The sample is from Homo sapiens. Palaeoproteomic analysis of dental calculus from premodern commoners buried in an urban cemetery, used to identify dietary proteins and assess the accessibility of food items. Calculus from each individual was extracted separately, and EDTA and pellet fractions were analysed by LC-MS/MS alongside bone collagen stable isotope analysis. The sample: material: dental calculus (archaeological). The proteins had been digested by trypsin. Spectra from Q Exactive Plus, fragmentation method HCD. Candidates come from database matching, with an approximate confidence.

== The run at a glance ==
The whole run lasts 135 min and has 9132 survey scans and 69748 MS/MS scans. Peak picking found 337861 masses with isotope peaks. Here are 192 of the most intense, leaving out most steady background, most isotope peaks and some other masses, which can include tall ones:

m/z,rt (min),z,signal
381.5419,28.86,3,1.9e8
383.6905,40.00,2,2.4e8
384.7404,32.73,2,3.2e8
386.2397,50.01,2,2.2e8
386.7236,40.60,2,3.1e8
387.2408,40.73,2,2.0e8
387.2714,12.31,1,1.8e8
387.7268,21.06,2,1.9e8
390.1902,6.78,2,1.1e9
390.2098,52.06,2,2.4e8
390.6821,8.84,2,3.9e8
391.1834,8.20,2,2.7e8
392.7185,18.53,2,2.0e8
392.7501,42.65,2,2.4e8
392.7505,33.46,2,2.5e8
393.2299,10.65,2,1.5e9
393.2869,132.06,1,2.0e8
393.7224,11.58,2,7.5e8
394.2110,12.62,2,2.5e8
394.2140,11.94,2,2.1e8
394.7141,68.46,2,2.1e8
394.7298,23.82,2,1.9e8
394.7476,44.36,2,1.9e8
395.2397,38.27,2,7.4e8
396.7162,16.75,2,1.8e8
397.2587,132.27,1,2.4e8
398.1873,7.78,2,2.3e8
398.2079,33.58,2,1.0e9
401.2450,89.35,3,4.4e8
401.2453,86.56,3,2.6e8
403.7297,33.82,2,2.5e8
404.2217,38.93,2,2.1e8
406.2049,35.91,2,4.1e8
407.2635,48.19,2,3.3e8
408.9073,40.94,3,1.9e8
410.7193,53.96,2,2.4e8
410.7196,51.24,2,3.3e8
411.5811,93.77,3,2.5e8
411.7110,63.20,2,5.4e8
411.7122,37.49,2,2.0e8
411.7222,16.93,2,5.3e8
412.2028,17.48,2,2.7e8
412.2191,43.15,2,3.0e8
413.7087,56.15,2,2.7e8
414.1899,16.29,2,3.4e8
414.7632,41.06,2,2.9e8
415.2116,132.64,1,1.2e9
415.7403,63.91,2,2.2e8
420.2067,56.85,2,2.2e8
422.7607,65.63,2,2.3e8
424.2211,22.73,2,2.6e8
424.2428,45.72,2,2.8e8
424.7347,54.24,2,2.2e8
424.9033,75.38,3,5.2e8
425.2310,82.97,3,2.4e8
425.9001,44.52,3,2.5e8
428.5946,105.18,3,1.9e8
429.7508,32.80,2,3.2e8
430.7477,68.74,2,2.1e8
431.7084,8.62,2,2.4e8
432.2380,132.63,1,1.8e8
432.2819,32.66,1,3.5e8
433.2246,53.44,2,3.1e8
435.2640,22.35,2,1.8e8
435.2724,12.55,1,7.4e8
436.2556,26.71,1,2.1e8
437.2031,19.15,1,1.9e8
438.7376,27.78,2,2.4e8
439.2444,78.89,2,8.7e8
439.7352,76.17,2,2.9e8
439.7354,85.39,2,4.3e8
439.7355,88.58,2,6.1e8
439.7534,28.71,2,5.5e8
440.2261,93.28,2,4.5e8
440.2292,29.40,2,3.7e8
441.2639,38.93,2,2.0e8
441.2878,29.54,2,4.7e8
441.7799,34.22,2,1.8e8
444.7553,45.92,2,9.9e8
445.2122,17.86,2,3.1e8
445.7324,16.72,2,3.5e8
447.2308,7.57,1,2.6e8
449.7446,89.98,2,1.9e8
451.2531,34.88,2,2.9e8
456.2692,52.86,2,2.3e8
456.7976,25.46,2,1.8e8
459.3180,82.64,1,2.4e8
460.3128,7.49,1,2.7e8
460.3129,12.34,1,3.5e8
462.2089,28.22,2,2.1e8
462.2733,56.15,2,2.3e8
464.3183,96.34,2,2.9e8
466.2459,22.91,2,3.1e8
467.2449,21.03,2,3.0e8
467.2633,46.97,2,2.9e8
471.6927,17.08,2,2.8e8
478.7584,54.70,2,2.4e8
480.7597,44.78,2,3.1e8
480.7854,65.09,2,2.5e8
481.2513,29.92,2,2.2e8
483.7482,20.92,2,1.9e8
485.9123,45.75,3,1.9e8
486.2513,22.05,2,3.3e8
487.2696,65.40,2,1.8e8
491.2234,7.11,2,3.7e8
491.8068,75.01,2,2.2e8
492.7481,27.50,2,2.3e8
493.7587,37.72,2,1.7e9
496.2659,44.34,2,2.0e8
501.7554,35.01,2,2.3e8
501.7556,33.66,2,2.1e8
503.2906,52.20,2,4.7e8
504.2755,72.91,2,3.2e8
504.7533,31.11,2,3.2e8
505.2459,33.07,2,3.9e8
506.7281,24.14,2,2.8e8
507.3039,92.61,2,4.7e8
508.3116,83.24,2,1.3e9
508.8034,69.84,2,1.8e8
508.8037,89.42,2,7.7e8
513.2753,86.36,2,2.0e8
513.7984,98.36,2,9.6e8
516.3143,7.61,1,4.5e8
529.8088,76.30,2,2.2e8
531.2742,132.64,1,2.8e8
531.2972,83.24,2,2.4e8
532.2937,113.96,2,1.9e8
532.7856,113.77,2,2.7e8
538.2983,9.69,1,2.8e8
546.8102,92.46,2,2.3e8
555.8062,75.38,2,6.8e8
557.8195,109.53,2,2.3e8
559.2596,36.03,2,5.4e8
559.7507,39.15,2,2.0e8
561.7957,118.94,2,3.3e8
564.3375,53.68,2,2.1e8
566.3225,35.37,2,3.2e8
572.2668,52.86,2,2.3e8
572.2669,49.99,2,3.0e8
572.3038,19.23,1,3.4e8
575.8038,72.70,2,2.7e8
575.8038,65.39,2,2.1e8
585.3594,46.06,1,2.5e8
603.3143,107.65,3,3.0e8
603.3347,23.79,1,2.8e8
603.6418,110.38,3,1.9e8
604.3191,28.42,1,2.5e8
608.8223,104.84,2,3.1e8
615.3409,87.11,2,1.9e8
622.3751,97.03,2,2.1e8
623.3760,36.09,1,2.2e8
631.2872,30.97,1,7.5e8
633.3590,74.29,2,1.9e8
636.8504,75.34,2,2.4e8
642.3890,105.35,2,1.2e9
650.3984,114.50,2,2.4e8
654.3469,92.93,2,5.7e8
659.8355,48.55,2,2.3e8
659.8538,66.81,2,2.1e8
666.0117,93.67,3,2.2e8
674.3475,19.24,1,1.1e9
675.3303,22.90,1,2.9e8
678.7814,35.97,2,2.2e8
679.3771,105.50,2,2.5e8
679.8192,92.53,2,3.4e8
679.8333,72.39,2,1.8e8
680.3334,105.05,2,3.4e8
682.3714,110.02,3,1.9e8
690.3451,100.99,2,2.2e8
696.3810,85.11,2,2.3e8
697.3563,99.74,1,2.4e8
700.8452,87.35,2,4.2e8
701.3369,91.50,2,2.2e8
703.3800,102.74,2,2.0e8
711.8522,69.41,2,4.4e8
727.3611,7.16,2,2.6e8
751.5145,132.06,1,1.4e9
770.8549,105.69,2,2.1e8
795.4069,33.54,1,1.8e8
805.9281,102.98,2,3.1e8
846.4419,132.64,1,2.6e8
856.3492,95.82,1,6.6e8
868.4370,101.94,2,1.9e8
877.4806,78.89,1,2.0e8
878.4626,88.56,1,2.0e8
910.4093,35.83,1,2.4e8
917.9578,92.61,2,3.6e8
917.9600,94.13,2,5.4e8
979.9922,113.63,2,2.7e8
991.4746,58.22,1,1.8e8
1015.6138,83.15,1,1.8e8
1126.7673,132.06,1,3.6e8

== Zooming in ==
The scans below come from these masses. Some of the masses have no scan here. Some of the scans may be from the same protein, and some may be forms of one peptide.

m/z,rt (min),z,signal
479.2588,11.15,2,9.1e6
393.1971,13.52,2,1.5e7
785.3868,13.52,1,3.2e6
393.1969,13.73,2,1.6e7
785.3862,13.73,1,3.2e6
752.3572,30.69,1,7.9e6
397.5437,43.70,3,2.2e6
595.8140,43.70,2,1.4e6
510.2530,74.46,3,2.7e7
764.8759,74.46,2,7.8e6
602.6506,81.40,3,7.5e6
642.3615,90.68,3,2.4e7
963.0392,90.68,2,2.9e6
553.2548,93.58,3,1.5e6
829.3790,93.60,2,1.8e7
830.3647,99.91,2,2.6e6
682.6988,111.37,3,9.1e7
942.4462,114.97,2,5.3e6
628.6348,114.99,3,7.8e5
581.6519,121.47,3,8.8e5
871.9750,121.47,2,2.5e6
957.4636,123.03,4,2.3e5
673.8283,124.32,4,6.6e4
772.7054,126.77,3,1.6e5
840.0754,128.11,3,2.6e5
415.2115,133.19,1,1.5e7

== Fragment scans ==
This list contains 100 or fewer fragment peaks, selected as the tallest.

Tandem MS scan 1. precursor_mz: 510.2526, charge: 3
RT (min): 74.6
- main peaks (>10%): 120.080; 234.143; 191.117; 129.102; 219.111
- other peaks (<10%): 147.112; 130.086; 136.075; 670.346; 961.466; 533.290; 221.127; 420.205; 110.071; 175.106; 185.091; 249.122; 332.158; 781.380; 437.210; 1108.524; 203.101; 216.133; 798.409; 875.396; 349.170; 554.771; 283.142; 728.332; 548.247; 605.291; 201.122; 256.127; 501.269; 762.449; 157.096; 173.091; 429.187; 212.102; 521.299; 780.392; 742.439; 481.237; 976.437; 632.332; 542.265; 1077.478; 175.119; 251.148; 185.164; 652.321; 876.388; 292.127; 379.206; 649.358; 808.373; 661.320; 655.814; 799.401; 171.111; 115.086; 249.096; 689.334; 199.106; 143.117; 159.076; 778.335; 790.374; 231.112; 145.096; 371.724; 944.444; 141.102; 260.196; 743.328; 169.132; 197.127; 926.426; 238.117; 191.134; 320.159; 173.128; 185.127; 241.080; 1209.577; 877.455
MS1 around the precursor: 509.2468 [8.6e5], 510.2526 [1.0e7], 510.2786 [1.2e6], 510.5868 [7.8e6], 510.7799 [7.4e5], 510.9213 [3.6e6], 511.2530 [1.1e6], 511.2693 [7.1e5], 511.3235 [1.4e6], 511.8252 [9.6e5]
Assignment: FATTFYQHLADSK
Confidence in the match: 0.99
Could also be: none
Explained peaks: immonium H (110.07), immonium F (120.08), y_1-H2O+ (129.10), y_1-NH3+ (130.09), immonium Y (136.08), int(AT-CO) (145.10), y_1+ (147.11), int(AT) (173.09), int(TT-CO) (175.11), int(TT-H2O) (185.09), int(LA) (185.13), a_2+ (191.12), int(TT) (203.10), y_2-H2O+ (216.13), b_2+ (219.11), int(TF-CO) (221.13), int(TF-H2O) (231.11), y_2+ (234.14), int(TF) (249.12), int(HL) (251.15), int(YQ) (292.13), b_3+ (320.16), y_3+ (349.17), int(QHL) (379.21), y_4+ (420.21), int(YQH) (429.19), int(HLAD) (437.21), y_8++ (481.24), y_5+ (533.29), int(YQHL) (542.27), y_9++ (554.77), y_10++ (605.29), y_11++ (655.81), y_6+ (670.35), y_7-H2O+ (780.39), y_7-NH3+ (781.38), y_7+ (798.41), y_8-NH3+ (944.44), y_8+ (961.47), y_9+ (1108.52), y_10+ (1209.58)

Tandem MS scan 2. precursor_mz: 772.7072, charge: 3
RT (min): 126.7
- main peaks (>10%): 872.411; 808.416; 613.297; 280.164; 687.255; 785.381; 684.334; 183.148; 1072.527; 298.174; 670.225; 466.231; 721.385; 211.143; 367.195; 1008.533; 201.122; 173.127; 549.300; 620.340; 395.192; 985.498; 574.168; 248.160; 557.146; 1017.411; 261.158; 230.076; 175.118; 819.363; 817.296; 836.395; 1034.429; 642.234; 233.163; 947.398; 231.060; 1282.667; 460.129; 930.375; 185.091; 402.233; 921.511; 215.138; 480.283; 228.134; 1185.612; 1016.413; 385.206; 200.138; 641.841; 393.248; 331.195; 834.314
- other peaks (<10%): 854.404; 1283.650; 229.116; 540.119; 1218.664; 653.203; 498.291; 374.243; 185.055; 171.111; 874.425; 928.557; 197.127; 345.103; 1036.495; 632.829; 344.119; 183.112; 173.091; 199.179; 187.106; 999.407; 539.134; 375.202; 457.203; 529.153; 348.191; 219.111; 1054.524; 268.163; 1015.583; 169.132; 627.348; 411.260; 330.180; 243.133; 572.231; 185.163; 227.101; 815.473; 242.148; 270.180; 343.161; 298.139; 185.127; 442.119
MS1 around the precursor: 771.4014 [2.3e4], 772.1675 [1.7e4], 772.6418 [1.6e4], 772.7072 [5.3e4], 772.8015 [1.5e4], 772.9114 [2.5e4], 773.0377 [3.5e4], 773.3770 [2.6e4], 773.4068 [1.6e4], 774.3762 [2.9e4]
Assignment: NDN(+0.98)DNIFLSPLSISTAFAM(+15.99)TK
Confidence in the match: 0.65
Could also be: N(+0.98)DNDNIFLSPLSISTAFAM(+15.99)TK (confidence 0.25)
Explained peaks (best match): int(TA) (173.09), int(LS-CO) (173.13), int(LS-H2O) (183.11), int(PL-CO) (183.15), int(SP) (185.09), int(NI-CO) (200.14), int(LS) (201.12), int(PL) (211.14), int(AF) (219.11), int(NI) (228.13), b_2+ (230.08), int(DN(+0.98)) (231.06), int(IF-CO) (233.16), y_2+ (248.16), int(IF) (261.16), int(LSP-H2O) (280.16), int(LSP) (298.17), int(FLS-H2O) (330.18), y_3-CH4SO+ (331.20), int(DNI) (343.16), b_3+ (345.10), int(FLS) (348.19), int(IFL) (374.24), int(NIF) (375.20), int(SPLS) (385.21), y_3+ (395.19), y_4-CH4SO+ (402.23), int(LSPL) (411.26), b_4-H2O+ (442.12), b_4+ (460.13), y_4+ (466.23), int(PLSIS) (498.29), y_5-CH4SO+ (549.30), b_5-NH3+ (557.15), b_5+ (574.17), y_5+ (613.30), y_6-CH4SO+ (620.34), y_12-H2O++ (632.83), y_12++ (641.84), b_6-NH3+ (670.23), y_6+ (684.33), b_6+ (687.26), y_7-CH4SO+ (721.39), y_7+ (785.38), y_8-CH4SO+ (808.42), b_7-NH3+ (817.30), b_7+ (834.31), y_8-H2O+ (854.40), y_8+ (872.41), b_8-NH3+ (930.38), b_8+ (947.40), y_9+ (985.50), y_10-CH4SO+ (1008.53), b_9-H2O+ (1016.41), b_9-NH3+ (1017.41), b_9+ (1034.43), y_10-H2O+ (1054.52), y_10+ (1072.53), y_11+ (1185.61), y_12-CH4SO+ (1218.66), y_12+ (1282.67)

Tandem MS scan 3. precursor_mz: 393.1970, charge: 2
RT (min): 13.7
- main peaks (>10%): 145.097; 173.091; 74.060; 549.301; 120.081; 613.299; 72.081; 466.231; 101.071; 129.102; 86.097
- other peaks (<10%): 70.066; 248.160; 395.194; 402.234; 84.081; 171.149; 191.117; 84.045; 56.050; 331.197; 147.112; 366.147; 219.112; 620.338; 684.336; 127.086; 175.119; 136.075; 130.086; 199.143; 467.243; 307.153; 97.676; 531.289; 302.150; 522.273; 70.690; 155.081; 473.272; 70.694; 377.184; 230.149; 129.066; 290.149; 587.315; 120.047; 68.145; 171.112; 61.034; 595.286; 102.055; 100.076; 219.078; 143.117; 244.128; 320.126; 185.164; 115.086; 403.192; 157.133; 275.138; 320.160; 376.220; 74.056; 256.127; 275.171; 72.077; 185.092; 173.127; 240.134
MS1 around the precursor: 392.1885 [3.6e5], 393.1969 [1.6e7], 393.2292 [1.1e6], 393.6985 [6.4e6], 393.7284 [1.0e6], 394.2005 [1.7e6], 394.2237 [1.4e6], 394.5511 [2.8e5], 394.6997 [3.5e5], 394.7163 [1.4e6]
Assignment: TAFAM(+15.99)TK
Confidence in the match: 0.99
Could also be: none
Explained peaks: a_1+ (74.06), immonium K-NH3 (84.08), immonium F (120.08), y_1-H2O+ (129.10), y_1-NH3+ (130.09), a_2+ (145.10), y_1+ (147.11), b_2-H2O+ (155.08), b_2+ (173.09), int(AF-CO) (191.12), int(AM(+15.99)) (219.08), int(AF) (219.11), y_2-H2O+ (230.15), y_2+ (248.16), int(AFA) (290.15), b_3-H2O+ (302.15), y_5++ (307.15), int(AM(+15.99)T) (320.13), b_3+ (320.16), y_3-CH4SO+ (331.20), int(FAM(+15.99)) (366.15), y_3-H2O+ (377.18), y_3+ (395.19), y_4-CH4SO+ (402.23), y_4+ (466.23), y_5-CH4SO+ (549.30), y_5-H2O+ (595.29), y_5+ (613.30), y_6-CH4SO+ (620.34), y_6+ (684.34)

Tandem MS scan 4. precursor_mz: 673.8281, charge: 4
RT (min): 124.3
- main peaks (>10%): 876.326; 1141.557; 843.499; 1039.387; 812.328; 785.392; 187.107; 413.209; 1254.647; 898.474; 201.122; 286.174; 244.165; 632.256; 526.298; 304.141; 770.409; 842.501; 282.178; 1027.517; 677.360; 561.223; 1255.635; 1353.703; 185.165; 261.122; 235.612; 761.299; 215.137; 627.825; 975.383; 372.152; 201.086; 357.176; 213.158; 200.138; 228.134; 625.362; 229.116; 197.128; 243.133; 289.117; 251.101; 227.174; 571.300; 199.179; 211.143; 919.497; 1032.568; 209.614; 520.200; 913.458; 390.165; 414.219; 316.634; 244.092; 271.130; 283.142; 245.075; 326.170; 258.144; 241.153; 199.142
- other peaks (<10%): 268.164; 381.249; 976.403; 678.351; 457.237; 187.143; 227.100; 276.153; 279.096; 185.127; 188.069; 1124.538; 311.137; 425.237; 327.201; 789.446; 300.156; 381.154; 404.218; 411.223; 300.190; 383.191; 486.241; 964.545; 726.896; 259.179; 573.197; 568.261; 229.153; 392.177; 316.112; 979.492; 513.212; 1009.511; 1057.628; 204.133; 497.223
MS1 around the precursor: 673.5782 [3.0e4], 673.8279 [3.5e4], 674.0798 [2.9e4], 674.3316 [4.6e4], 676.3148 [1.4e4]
Assignment: RM(+15.99)PC(+57.02)AEDYLSVVLNQ(+0.98)LC(+57.02)VLHEK as its M+1 isotope
Confidence in the match: 0.80
Could also be: RM(+15.99)PC(+57.02)AEDYLSVVLN(+0.98)QLC(+57.02)VLHEK as its M+1 isotope (confidence 0.05)
Explained peaks (best match): int(VL-CO) (185.17), int(SV) (187.11), int(VV) (199.14), int(LN-CO) (200.14), int(AE) (201.09), int(LS) (201.12), int(VL) (213.16), int(Q(+0.98)L-CO) (215.14), int(LN) (228.13), int(Q(+0.98)L) (243.13), int(NQ(+0.98)) (244.09), int(ED) (245.08), int(DY-CO) (251.10), y_2-H2O+ (258.14), int(SVV-H2O) (268.16), y_2+ (276.15), int(DY) (279.10), int(LSV-H2O) (282.18), int(SVV) (286.17), int(LSV) (300.19), b_2+ (304.14), int(AED) (316.11), b_5++ (316.63), int(VLN) (327.20), int(LNQ(+0.98)) (357.18), b_6-H2O++ (372.15), b_6++ (381.15), int(DYL) (392.18), y_3+ (413.21), b_4-CH4SO+ (497.22), b_8++ (520.20), y_4+ (526.30), b_4+ (561.22), b_5-CH4SO+ (568.26), int(PC(+57.02)AED) (573.20), y_5+ (625.36), y_10++ (627.83), b_5+ (632.26), y_11++ (677.36), y_12++ (726.90), b_6+ (761.30), y_13++ (770.41), y_6+ (785.39), b_7-CH4SO+ (812.33), b_7+ (876.33), y_7+ (898.47), y_8-H2O+ (1009.51), y_8+ (1027.52), b_8+ (1039.39), y_9-NH3+ (1124.54), y_9+ (1141.56), y_10+ (1254.65), y_11+ (1353.70)

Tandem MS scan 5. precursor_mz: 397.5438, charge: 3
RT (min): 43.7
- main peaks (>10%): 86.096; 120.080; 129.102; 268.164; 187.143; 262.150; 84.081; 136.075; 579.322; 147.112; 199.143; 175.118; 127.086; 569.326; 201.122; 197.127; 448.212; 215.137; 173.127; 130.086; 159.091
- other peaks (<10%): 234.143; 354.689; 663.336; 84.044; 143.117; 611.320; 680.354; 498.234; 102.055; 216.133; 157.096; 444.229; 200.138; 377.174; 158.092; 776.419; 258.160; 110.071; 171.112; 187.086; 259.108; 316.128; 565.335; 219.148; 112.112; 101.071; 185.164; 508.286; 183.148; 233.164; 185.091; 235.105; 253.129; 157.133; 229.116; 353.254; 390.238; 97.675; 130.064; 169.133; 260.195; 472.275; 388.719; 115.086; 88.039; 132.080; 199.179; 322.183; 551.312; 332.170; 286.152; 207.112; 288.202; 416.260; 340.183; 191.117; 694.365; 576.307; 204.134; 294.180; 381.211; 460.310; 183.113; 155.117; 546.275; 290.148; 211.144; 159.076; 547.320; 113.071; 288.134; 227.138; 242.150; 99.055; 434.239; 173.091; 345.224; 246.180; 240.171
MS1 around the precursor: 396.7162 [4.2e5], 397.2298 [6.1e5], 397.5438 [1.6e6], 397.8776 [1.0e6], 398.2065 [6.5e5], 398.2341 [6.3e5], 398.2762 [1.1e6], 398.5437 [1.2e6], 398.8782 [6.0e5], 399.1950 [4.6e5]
Assignment: VWELSKAN(+0.98)SR
Confidence in the match: 0.99
Could also be: none
Explained peaks: immonium E-H2O (84.04), immonium K-NH3 (84.08), immonium L/I (86.10), immonium E (102.06), y_1-NH3+ (158.09), immonium W (159.09), y_1+ (175.12), a_2+ (258.16), y_2+ (262.15), b_2+ (286.15), y_6++ (332.17), y_3+ (377.17), y_7++ (388.72), y_8-H2O++ (444.23), y_4+ (448.21), y_9++ (546.28), y_5+ (576.31), y_6+ (663.34), y_7+ (776.42)

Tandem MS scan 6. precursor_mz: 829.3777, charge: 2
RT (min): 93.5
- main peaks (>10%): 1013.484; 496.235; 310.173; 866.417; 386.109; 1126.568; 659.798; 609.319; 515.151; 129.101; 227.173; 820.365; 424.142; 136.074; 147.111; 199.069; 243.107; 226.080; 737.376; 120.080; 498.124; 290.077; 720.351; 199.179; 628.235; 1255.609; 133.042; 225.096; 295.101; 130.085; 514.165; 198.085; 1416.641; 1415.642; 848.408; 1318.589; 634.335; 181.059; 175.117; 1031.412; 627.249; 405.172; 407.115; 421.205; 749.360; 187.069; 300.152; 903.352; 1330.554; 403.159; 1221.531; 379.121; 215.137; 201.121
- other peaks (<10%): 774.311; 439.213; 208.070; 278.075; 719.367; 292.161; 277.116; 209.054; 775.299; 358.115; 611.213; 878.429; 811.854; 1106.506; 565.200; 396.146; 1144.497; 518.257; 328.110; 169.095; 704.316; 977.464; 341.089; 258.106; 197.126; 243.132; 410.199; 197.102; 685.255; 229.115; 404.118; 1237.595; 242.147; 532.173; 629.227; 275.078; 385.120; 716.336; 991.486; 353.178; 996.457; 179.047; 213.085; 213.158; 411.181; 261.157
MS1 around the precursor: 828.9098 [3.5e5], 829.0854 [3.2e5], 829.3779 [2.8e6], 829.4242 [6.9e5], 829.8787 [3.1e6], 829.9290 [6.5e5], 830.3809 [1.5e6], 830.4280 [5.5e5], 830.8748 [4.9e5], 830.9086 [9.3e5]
Assignment: QNC(+57.02)ELFEQLGEYK
Confidence in the match: 0.99
Could also be: none
Explained peaks: immonium F (120.08), y_1-H2O+ (129.10), y_1-NH3+ (130.09), immonium C(cam) (133.04), immonium Y (136.07), y_1+ (147.11), int(GE) (187.07), int(EL-CO) (215.14), b_2-H2O+ (225.10), b_2-NH3+ (226.08), int(QL) (242.15), b_2+ (243.11), int(EL) (243.13), int(EQ) (258.11), int(LF) (261.16), int(NC(+57.02)) (275.08), int(FE) (277.12), int(C(+57.02)E) (290.08), y_2-H2O+ (292.16), int(LGE) (300.15), y_2+ (310.17), b_3-NH3+ (386.11), int(C(+57.02)EL) (403.16), int(NC(+57.02)E) (404.12), int(FEQ) (405.17), y_3-H2O+ (421.21), y_3+ (439.21), y_4+ (496.24), b_4-H2O+ (514.17), b_4-NH3+ (515.15), int(LFEQ) (518.26), b_4+ (532.17), y_5+ (609.32), b_5-H2O+ (627.25), b_5-NH3+ (628.24), y_6-H2O+ (719.37), y_6-NH3+ (720.35), y_6+ (737.38), b_6-H2O+ (774.31), b_6-NH3+ (775.30), p-H2O++ (820.37), y_7-H2O+ (848.41), y_7+ (866.42), b_7-H2O+ (903.35), y_8-NH3+ (996.46), y_8+ (1013.48), b_8-H2O+ (1031.41), y_9+ (1126.57), b_9-H2O+ (1144.50), y_10-H2O+ (1237.60), y_10+ (1255.61), b_11-H2O+ (1330.55), y_11+ (1415.64), y_11+ isotope (1416.64)

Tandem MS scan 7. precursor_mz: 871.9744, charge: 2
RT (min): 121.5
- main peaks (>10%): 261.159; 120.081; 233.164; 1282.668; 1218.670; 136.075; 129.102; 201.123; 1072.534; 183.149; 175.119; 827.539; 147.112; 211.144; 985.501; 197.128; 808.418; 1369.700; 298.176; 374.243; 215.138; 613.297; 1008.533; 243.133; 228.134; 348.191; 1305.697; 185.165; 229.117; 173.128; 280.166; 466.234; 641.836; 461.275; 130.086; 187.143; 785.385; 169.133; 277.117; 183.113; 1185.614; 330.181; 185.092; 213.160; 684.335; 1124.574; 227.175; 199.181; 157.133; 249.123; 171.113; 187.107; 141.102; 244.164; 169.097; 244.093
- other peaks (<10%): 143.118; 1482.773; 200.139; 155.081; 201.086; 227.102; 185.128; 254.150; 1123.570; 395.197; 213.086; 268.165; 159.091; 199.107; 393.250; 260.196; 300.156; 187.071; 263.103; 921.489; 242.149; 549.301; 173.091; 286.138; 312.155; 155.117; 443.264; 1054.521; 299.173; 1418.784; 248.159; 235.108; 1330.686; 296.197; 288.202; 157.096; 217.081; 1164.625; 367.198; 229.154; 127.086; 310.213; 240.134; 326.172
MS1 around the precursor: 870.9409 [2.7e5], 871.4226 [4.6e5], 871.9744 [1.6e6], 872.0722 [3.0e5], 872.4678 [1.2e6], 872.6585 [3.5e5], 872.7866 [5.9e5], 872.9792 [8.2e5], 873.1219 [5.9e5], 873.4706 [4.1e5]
Compared with scan 3, this peptide measures about 957.55 Da heavier. Shared peaks include scan 3's y_1+, y_2+, y_3+, y_4+, y_5+ and y_6+.
Assignment: IFLSPLSISTAFAM(+15.99)TK
Confidence in the match: 0.99
Could also be: none
Explained peaks: immonium F (120.08), y_1-H2O+ (129.10), y_1-NH3+ (130.09), y_1+ (147.11), a_2+ (233.16), y_2+ (248.16), b_2+ (261.16), int(LSP-H2O) (280.17), int(LSP) (298.18), int(FLS-H2O) (330.18), int(FLS) (348.19), b_3+ (374.24), y_3+ (395.20), b_4-H2O+ (443.26), b_4+ (461.28), y_4+ (466.23), y_5-CH4SO+ (549.30), y_5+ (613.30), y_12++ (641.84), y_6+ (684.34), y_7+ (785.39), y_8-CH4SO+ (808.42), y_9+ (985.50), y_10-CH4SO+ (1008.53), y_10-H2O+ (1054.52), y_10+ (1072.53), y_11+ (1185.61), y_12-CH4SO+ (1218.67), y_12+ (1282.67), y_13-CH4SO+ (1305.70), y_13+ (1369.70), y_14-CH4SO+ (1418.78), y_14+ (1482.77)

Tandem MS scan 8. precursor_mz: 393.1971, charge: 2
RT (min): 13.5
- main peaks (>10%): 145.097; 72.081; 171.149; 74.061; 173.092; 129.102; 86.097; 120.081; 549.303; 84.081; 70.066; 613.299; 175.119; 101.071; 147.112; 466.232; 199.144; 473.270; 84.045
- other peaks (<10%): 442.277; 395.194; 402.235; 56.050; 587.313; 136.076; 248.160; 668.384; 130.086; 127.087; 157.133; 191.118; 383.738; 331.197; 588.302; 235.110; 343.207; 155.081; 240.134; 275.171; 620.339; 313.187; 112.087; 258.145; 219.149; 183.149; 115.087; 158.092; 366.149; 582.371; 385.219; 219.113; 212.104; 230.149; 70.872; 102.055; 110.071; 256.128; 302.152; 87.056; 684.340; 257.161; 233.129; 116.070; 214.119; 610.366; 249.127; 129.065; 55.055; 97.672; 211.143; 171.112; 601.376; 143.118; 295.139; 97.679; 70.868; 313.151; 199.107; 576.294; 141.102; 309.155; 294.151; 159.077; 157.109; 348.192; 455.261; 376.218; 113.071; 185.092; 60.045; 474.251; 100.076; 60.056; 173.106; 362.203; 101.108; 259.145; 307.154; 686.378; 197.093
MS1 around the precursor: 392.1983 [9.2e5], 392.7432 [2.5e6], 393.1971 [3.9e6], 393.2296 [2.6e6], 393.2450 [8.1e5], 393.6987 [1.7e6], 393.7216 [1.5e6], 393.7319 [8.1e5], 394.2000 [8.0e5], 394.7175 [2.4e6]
The same precursor as scan 3 and at about the same time. Recurring here: scan 3's b_2+, y_1+, y_2+, y_3+, y_4+, y_5+, y_5++ and y_6+.
Assignment: TAFAM(+15.99)TK
Confidence in the match: 0.99
Could also be: none
Explained peaks: a_1+ (74.06), immonium K-NH3 (84.08), immonium K (101.11), immonium F (120.08), y_1-H2O+ (129.10), y_1-NH3+ (130.09), a_2+ (145.10), y_1+ (147.11), b_2-H2O+ (155.08), b_2+ (173.09), y_2-H2O+ (230.15), y_2+ (248.16), b_3-H2O+ (302.15), y_5++ (307.15), y_3-CH4SO+ (331.20), int(FAM(+15.99)) (366.15), y_3+ (395.19), y_4-CH4SO+ (402.24), y_4+ (466.23), y_5-CH4SO+ (549.30), y_5+ (613.30), y_6-CH4SO+ (620.34), y_6+ (684.34)

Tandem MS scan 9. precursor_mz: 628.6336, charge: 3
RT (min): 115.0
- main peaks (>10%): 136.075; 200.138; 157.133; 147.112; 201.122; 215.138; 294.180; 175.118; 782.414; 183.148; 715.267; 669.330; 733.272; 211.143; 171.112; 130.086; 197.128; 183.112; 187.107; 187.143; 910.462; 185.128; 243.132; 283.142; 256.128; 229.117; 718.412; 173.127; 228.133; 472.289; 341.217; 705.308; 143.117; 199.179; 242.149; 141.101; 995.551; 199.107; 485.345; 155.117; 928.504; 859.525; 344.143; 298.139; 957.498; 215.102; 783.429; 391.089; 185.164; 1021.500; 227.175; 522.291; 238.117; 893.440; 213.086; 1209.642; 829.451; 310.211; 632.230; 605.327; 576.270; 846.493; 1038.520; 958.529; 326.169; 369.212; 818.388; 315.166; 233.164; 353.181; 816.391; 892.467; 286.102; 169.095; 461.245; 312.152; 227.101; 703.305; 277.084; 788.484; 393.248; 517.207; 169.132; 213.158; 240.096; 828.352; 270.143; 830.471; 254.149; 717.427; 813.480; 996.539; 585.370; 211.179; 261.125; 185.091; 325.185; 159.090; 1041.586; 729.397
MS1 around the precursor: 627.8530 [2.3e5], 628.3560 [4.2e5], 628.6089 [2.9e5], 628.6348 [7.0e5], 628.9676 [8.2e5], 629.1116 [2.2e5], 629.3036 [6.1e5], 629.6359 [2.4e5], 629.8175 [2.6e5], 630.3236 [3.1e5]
Assignment: LGAC(+57.02)N(+0.98)DTLQQLM(+15.99)EVFK
Confidence in the match: 0.95
Could also be: none
Explained peaks: y_1-NH3+ (130.09), a_2+ (143.12), y_1+ (147.11), b_2+ (171.11), y_3++ (197.13), b_3+ (242.15), y_2+ (294.18), int(C(+57.02)N(+0.98)D) (391.09), y_3+ (393.25), b_5+ (517.21), y_4+ (522.29), y_5-CH4SO+ (605.33), b_6+ (632.23), y_5+ (669.33), b_7-H2O+ (715.27), y_6-CH4SO+ (718.41), b_7+ (733.27), y_6+ (782.41), b_8-H2O+ (828.35), y_7-H2O+ (892.47), y_7-NH3+ (893.44), y_7+ (910.46), y_8-NH3+ (1021.50), y_8+ (1038.52)

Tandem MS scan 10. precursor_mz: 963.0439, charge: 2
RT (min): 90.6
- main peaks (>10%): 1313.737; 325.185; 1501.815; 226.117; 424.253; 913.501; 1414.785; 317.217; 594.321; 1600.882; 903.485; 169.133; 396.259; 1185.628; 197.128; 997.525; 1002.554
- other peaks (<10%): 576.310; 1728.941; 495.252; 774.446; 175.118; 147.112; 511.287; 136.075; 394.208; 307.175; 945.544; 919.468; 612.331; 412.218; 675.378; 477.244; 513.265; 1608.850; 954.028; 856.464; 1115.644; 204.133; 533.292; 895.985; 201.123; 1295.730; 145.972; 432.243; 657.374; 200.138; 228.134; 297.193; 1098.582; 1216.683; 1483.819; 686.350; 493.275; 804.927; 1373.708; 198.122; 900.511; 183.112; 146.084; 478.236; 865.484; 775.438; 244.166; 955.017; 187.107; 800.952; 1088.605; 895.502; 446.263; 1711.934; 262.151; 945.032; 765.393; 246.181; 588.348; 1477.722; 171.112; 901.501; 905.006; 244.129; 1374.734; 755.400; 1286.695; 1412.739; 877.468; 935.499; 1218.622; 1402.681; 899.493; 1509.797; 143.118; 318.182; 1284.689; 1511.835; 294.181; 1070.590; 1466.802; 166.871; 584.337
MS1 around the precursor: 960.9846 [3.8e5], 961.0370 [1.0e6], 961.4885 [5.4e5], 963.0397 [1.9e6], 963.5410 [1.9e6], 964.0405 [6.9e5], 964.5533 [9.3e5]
Assignment: VPQVSTPTLVEVSRN(+0.98)LGK
Confidence in the match: 0.99
Could also be: none
Explained peaks: int(LG-CO) (143.12), y_1+ (147.11), a_2+ (169.13), int(LG) (171.11), y_2-NH3+ (187.11), b_2+ (197.13), int(PQ-CO) (198.12), int(QV-CO) (200.14), y_2+ (204.13), int(PQ) (226.12), int(QV) (228.13), a_3+ (297.19), b_3-H2O+ (307.18), y_3+ (317.22), b_3+ (325.19), a_4+ (396.26), int(PQVS) (412.22), b_4+ (424.25), y_4+ (432.24), b_5-H2O+ (493.28), b_5+ (511.29), int(PQVST) (513.27), a_6+ (584.34), y_5+ (588.35), b_6-H2O+ (594.32), b_6+ (612.33), y_12++ (657.37), y_6+ (675.38), y_7+ (774.45), y_15++ (800.95), b_15++ (804.93), y_16-NH3++ (856.46), y_8+ (903.49), y_17++ (913.50), p-H2O++ (954.03), y_9+ (1002.55), y_10+ (1115.64), y_11+ (1216.68), y_12-H2O+ (1295.73), y_12+ (1313.74), y_13+ (1414.79), y_14+ (1501.82), y_15+ (1600.88), b_15+ (1608.85), y_16+ (1728.94)

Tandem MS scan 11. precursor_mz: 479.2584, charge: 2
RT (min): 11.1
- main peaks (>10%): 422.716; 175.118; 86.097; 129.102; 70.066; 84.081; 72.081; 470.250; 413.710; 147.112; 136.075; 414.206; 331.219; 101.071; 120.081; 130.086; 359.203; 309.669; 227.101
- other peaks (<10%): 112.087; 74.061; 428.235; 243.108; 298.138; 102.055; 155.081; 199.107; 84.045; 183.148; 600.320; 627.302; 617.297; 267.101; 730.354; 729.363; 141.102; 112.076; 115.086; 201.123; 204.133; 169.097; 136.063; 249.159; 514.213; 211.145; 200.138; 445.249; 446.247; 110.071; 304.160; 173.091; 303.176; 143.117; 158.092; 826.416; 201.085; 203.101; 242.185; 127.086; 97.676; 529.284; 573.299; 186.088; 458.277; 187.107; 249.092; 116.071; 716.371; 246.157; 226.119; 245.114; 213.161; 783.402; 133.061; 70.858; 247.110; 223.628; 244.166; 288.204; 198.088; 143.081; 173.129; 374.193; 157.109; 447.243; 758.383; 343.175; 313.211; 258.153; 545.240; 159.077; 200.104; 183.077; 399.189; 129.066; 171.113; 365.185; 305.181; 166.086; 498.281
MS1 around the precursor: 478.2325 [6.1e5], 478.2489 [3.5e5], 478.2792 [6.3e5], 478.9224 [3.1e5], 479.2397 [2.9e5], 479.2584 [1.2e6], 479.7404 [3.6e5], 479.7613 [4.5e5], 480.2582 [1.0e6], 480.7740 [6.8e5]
Assignment: IPEATN(+0.98)RR
Confidence in the match: 0.75
Could also be: none of these (confidence 0.25)
Explained peaks: immonium P (70.07), immonium T (74.06), immonium E-H2O (84.05), immonium L/I (86.10), immonium E (102.06), immonium R-NH3 (112.09), int(AT-H2O) (155.08), y_1-H2O+ (157.11), y_1-NH3+ (158.09), int(AT) (173.09), y_1+ (175.12), int(EA-H2O) (183.08), a_2+ (183.15), int(PE-CO) (199.11), int(EA) (201.09), b_2+ (211.15), int(PE) (227.10), int(PEA) (298.14), y_5++ (309.67), y_2-H2O+ (313.21), y_2+ (331.22), y_6-H2O++ (365.19), y_6++ (374.19), int(PEAT) (399.19), y_7-H2O++ (413.71), y_7-NH3++ (414.21), y_7++ (422.72), y_3-H2O+ (428.24), y_3+ (446.25), p-H2O++ (470.25), int(PEATN(+0.98)) (514.21), y_4-H2O+ (529.28), y_5-H2O+ (600.32), b_6+ (627.30), y_6-H2O+ (729.36), y_6-NH3+ (730.35), b_7+ (783.40), y_7-H2O+ (826.42)

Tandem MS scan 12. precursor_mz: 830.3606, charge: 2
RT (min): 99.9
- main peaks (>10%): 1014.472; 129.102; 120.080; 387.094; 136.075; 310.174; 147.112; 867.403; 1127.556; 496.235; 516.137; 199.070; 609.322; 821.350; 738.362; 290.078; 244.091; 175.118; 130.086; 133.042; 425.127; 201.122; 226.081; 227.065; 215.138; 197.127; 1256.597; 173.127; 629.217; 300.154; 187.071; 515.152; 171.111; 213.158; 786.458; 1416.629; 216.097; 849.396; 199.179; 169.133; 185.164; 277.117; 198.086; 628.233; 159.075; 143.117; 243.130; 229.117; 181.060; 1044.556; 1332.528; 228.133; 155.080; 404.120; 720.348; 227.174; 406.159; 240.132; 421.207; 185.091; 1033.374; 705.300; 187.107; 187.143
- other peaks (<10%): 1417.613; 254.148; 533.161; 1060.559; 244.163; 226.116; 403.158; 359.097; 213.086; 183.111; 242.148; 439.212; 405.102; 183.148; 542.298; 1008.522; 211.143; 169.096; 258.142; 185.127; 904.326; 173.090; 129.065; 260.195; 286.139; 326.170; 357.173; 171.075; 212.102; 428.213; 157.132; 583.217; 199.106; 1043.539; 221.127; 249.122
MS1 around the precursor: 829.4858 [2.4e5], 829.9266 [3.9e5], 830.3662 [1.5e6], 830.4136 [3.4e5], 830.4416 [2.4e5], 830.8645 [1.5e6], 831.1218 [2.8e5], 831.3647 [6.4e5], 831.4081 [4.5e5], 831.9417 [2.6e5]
Against scan 6, this peptide measures about 1.97 Da heavier. Recurring here: that scan's y_1+, y_2+, y_3+, y_4+ and y_5+.
Assignment: QN(+0.98)C(+57.02)ELFEQ(+0.98)LGEYK
Confidence in the match: 0.99
Could also be: none
Explained peaks: immonium F (120.08), y_1-H2O+ (129.10), y_1-NH3+ (130.09), immonium C(cam) (133.04), immonium Y (136.08), int(LG-CO) (143.12), y_1+ (147.11), int(GE-CO) (159.08), int(LG) (171.11), int(GE) (187.07), int(EL-CO) (215.14), a_2+ (216.10), b_2-H2O+ (226.08), b_2-NH3+ (227.07), int(EL) (243.13), b_2+ (244.09), int(FE-CO) (249.12), int(FE) (277.12), int(C(+57.02)E) (290.08), int(Q(+0.98)LG) (300.15), y_2+ (310.17), b_3-NH3+ (387.09), b_3+ (404.12), int(N(+0.98)C(+57.02)E) (405.10), int(FEQ(+0.98)) (406.16), y_3-H2O+ (421.21), y_3+ (439.21), y_4+ (496.24), b_4-H2O+ (515.15), b_4-NH3+ (516.14), b_4+ (533.16), y_5+ (609.32), b_5-H2O+ (628.23), b_5-NH3+ (629.22), y_6-H2O+ (720.35), y_6+ (738.36), p-H2O++ (821.35), y_7-H2O+ (849.40), y_7+ (867.40), y_8+ (1014.47), y_9+ (1127.56), y_10+ (1256.60), b_11-H2O+ (1332.53), y_11+ (1416.63)

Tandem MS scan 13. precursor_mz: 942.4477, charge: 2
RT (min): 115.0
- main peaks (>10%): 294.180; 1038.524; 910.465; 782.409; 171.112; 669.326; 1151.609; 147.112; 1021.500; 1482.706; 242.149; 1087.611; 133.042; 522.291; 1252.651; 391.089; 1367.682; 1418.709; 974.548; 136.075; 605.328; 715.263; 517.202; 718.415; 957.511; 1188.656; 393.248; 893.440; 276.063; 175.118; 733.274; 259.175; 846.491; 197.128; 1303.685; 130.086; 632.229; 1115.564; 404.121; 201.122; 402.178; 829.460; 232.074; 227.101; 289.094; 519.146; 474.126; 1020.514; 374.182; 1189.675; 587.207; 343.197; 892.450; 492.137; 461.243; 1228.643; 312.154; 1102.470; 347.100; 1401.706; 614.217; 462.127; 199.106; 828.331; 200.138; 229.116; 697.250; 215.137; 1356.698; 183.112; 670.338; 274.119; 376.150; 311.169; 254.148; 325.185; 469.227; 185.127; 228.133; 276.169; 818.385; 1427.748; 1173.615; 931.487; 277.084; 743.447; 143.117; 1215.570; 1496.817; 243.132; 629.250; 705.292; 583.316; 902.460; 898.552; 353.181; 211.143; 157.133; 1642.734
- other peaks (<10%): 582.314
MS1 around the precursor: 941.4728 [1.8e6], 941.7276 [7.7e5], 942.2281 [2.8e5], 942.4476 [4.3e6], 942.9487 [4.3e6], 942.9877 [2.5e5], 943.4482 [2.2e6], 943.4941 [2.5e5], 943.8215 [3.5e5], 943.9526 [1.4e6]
The same neutral mass as scan 9, in a different charge state and at about the same time. The peaks in common include that scan's y_1+, y_2+, y_3+, y_4+, y_5+, y_6+, y_7+ and y_8+.
Assignment: LGAC(+57.02)N(+0.98)DTLQQLM(+15.99)EVFK
Confidence in the match: 0.99
Could also be: none
Explained peaks: y_1-NH3+ (130.09), immonium C(cam) (133.04), a_2+ (143.12), y_1+ (147.11), b_2+ (171.11), int(TL-H2O) (197.13), int(EV-CO) (201.12), int(TL) (215.14), int(EV) (229.12), int(AC(+57.02)) (232.07), b_3+ (242.15), int(C(+57.02)N(+0.98)) (276.06), y_2-H2O+ (276.17), int(M(+15.99)E) (277.08), int(GAC(+57.02)) (289.09), y_2+ (294.18), int(TLQ-H2O) (325.19), int(TLQ) (343.20), int(AC(+57.02)N(+0.98)) (347.10), a_4+ (374.18), int(M(+15.99)EV) (376.15), int(C(+57.02)N(+0.98)D) (391.09), y_3+ (393.25), b_4+ (402.18), int(GAC(+57.02)N(+0.98)) (404.12), int(AC(+57.02)N(+0.98)D) (462.13), int(C(+57.02)N(+0.98)DT) (492.14), b_5+ (517.20), y_4+ (522.29), y_5-CH4SO+ (605.33), b_6-H2O+ (614.22), b_6+ (632.23), y_5+ (669.33), b_7-H2O+ (715.26), y_6-CH4SO+ (718.42), b_7+ (733.27), y_6+ (782.41), y_7-H2O+ (892.45), y_7-NH3+ (893.44), y_7+ (910.47), y_8-H2O+ (1020.51), y_8-NH3+ (1021.50), y_8+ (1038.52), y_9-CH4SO+ (1087.61), b_10+ (1102.47), y_9+ (1151.61), y_10-CH4SO+ (1188.66), b_11+ (1215.57), y_10+ (1252.65), y_11-CH4SO+ (1303.69), y_11+ (1367.68), y_12-CH4SO+ (1418.71), y_12+ (1482.71), y_13+ (1642.73)

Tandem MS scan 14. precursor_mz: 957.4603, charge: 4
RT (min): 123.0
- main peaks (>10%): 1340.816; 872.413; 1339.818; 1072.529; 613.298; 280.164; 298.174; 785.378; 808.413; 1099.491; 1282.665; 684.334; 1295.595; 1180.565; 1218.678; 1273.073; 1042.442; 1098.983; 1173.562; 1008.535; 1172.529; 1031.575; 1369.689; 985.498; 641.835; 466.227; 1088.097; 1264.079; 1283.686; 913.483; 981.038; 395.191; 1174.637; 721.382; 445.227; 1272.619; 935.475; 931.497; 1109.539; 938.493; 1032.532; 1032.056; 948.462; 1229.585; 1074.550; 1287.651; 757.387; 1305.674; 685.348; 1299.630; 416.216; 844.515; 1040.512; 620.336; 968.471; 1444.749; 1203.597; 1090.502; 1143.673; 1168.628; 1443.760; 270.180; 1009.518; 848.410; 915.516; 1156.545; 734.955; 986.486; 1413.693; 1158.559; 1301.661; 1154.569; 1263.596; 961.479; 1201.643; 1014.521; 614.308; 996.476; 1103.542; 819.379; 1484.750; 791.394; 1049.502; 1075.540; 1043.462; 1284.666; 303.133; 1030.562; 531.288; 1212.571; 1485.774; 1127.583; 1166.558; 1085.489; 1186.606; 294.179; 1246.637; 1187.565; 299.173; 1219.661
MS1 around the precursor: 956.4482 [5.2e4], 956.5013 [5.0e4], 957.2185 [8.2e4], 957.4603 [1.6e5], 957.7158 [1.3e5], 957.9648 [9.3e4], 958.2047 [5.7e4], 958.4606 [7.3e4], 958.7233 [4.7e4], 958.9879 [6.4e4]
Assignment: FATTFYQHLADSKNDN(+0.98)DNIFLSPLSISTAFAM(+15.99)TK as its M+1 isotope
Confidence in the match: 0.25
Could also be: FATTFYQHLADSKN(+0.98)DNDNIFLSPLSISTAFAM(+15.99)TK as its M+1 isotope (confidence 0.20); FATTFYQHLADSKN(+0.98)DN(+0.98)DNIFLSPLSISTAFAM(+15.99)TK (confidence 0.15); FATTFYQHLADSKNDN(+0.98)DN(+0.98)IFLSPLSISTAFAM(+15.99)TK (confidence 0.10); none of these (confidence 0.30)
Explained peaks (best match): int(LSP-H2O) (280.16), int(LSP) (298.17), y_3+ (395.19), y_4+ (466.23), y_5+ (613.30), y_6-CH4SO+ (620.34), y_12++ (641.84), y_6+ (684.33), y_13++ (685.35), y_7-CH4SO+ (721.38), y_7+ (785.38), y_8-CH4SO+ (808.41), y_8+ (872.41), y_9-NH3+ (968.47), y_9+ (985.50), y_18++ (986.49), b_8+ (996.48), y_10-CH4SO+ (1008.54), b_18++ (1042.44), y_10+ (1072.53), b_19-NH3++ (1090.50), b_19++ (1098.98), b_19++ isotope (1099.49), b_9+ (1109.54), y_21++ (1158.56), b_20++ (1172.53), b_10+ (1180.57), b_22-H2O++ (1263.60), b_22-NH3++ (1264.08), y_12+ (1282.67), b_11+ (1295.60), y_13+ (1369.69)

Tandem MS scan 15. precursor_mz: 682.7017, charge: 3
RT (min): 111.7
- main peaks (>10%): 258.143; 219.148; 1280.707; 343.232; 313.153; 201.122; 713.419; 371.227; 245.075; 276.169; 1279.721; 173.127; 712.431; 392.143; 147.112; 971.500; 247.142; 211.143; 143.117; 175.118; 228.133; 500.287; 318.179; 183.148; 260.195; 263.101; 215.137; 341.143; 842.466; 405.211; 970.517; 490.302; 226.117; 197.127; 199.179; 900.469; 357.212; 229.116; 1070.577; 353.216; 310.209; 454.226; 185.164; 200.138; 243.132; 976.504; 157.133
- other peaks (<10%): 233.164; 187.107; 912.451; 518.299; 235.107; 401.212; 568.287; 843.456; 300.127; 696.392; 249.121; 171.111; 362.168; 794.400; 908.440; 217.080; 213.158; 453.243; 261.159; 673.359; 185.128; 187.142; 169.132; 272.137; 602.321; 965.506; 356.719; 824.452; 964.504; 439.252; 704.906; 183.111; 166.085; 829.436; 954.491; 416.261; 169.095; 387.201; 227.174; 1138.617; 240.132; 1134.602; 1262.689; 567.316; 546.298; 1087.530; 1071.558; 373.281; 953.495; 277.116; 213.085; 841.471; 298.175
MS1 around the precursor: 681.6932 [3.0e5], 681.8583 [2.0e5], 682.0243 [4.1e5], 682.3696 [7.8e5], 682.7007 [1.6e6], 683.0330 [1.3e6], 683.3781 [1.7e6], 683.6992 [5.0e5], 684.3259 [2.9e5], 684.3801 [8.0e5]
Assignment: VFDEFKPLVEEPQN(+0.98)LIK
Confidence in the match: 0.70
Could also be: VFDEFKPLVEEPQ(+0.98)NLIK (confidence 0.25)
Explained peaks (best match): y_1+ (147.11), y_3++ (187.14), a_2+ (219.15), b_2+ (247.14), y_2+ (260.20), int(PLV) (310.21), int(PQN(+0.98)) (341.14), y_6++ (357.21), b_3+ (362.17), y_3+ (373.28), int(EFK-H2O) (387.20), int(FDE) (392.14), int(EFK) (405.21), int(PLVE) (439.25), int(PQN(+0.98)L) (454.23), y_6-NH3+ (696.39), y_12++ (704.91), y_6+ (713.42), y_7-H2O+ (824.45), y_7+ (842.47), y_15++ (900.47), y_8-H2O+ (953.50), y_8-NH3+ (954.49), y_16-NH3++ (965.51), y_8+ (971.50), b_8+ (976.50), y_9+ (1070.58), y_11-H2O+ (1262.69), y_11+ (1280.71)

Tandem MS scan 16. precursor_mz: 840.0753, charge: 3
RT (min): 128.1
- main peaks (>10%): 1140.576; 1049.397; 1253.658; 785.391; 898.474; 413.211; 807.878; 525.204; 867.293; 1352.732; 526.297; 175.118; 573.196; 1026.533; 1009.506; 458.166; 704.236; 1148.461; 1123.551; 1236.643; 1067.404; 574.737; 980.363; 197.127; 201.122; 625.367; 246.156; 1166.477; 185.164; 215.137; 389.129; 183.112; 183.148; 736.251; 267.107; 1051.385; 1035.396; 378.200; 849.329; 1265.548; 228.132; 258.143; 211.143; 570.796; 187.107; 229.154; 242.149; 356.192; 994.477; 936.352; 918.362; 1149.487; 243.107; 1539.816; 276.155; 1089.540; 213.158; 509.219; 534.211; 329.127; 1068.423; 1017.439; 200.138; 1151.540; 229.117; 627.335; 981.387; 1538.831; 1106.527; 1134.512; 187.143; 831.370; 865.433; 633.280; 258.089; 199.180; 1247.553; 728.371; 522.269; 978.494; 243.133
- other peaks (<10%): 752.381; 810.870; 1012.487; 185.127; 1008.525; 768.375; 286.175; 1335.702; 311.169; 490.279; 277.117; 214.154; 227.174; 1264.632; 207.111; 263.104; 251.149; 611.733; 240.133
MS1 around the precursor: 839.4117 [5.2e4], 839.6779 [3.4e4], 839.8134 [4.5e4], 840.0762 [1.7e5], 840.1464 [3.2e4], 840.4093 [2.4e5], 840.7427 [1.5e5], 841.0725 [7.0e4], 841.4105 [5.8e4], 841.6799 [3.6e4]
Assignment: MPC(+57.02)AEDYLSVVLNQLC(+57.02)VLHEK
Confidence in the match: 0.95
Could also be: PMC(+57.02)AEDYLSVVLNQLC(+57.02)VLHEK (confidence 0.05)
Explained peaks (best match): int(LS-H2O) (183.11), int(VL-CO) (185.16), int(SV) (187.11), int(LN-CO) (200.14), int(LS) (201.12), y_3++ (207.11), int(VL) (213.16), int(QL-CO) (214.15), int(LN) (228.13), int(QL) (242.15), int(NQ) (243.11), int(LH) (251.15), int(PC(+57.02)) (258.09), y_2-H2O+ (258.14), int(HE) (267.11), y_2+ (276.16), int(SVV) (286.18), int(PC(+57.02)A) (329.13), int(LNQ) (356.19), b_3+ (389.13), y_3+ (413.21), int(PC(+57.02)AE) (458.17), y_4+ (526.30), y_9++ (570.80), int(PC(+57.02)AED) (573.20), y_5+ (625.37), y_10++ (627.34), b_6+ (704.24), y_6-NH3+ (768.38), y_6+ (785.39), b_7+ (867.29), y_7+ (898.47), y_8-H2O+ (1008.53), y_8-NH3+ (1009.51), y_8+ (1026.53), b_9-H2O+ (1049.40), b_9+ (1067.40), y_9-NH3+ (1123.55), y_9+ (1140.58), b_10-H2O+ (1148.46), b_10+ (1166.48), y_10-NH3+ (1236.64), b_11-H2O+ (1247.55), y_10+ (1253.66), b_11+ (1265.55), y_11-NH3+ (1335.70), y_11+ (1352.73), y_13+ (1538.83)

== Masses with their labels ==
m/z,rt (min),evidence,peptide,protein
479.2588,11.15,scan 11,IPEATN(+0.98)RR (uncertain),"SERPINC1, if the peptide is right"
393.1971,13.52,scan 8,TAFAM(+15.99)TK,SERPINC1
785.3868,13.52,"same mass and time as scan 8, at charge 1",TAFAM(+15.99)TK,SERPINC1
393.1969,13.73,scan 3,TAFAM(+15.99)TK,SERPINC1
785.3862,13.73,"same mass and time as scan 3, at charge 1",TAFAM(+15.99)TK,SERPINC1
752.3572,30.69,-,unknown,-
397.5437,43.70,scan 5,VWELSKAN(+0.98)SR,SERPINC1
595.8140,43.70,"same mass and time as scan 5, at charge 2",VWELSKAN(+0.98)SR,SERPINC1
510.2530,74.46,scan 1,FATTFYQHLADSK,SERPINC1
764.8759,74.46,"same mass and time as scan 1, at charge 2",FATTFYQHLADSK,SERPINC1
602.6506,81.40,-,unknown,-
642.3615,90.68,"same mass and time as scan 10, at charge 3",VPQVSTPTLVEVSRN(+0.98)LGK,ALB
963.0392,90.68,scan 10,VPQVSTPTLVEVSRN(+0.98)LGK,ALB
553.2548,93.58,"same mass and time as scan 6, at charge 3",QNC(+57.02)ELFEQLGEYK,ALB
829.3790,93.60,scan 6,QNC(+57.02)ELFEQLGEYK,ALB
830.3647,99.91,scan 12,QN(+0.98)C(+57.02)ELFEQ(+0.98)LGEYK,ALB
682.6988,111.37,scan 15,VFDEFKPLVEEPQN(+0.98)LIK (site uncertain),ALB
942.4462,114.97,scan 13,LGAC(+57.02)N(+0.98)DTLQQLM(+15.99)EVFK,SERPINC1
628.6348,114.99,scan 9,LGAC(+57.02)N(+0.98)DTLQQLM(+15.99)EVFK,SERPINC1
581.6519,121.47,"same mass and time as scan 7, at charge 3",IFLSPLSISTAFAM(+15.99)TK,SERPINC1
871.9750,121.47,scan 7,IFLSPLSISTAFAM(+15.99)TK,SERPINC1
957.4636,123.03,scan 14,FATTFYQHLADSKNDN(+0.98)DNIFLSPLSISTAFAM(+15.99)TK as its M+1 isotope (only a guess),"SERPINC1, if the peptide is right"
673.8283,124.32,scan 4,RM(+15.99)PC(+57.02)AEDYLSVVLNQ(+0.98)LC(+57.02)VLHEK as its M+1 isotope (uncertain),ALB
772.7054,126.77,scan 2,NDN(+0.98)DNIFLSPLSISTAFAM(+15.99)TK (site uncertain),SERPINC1
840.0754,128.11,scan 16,MPC(+57.02)AEDYLSVVLNQLC(+57.02)VLHEK,ALB
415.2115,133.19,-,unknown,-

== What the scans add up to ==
- Scans 1, 2, 3, 5, 7, 8, 9 and 13: 6 peptides of Antithrombin-III (SERPINC1, P01008). These scans cover residues 80-139 of its 464 residues. Scans 11 and 14 may belong here too.
- Scans 4, 6, 10, 12, 15 and 16: 5 peptides of Albumin (ALB, P02768). These scans cover residues 397-426, 439-456 and 469-490 of its 609 residues.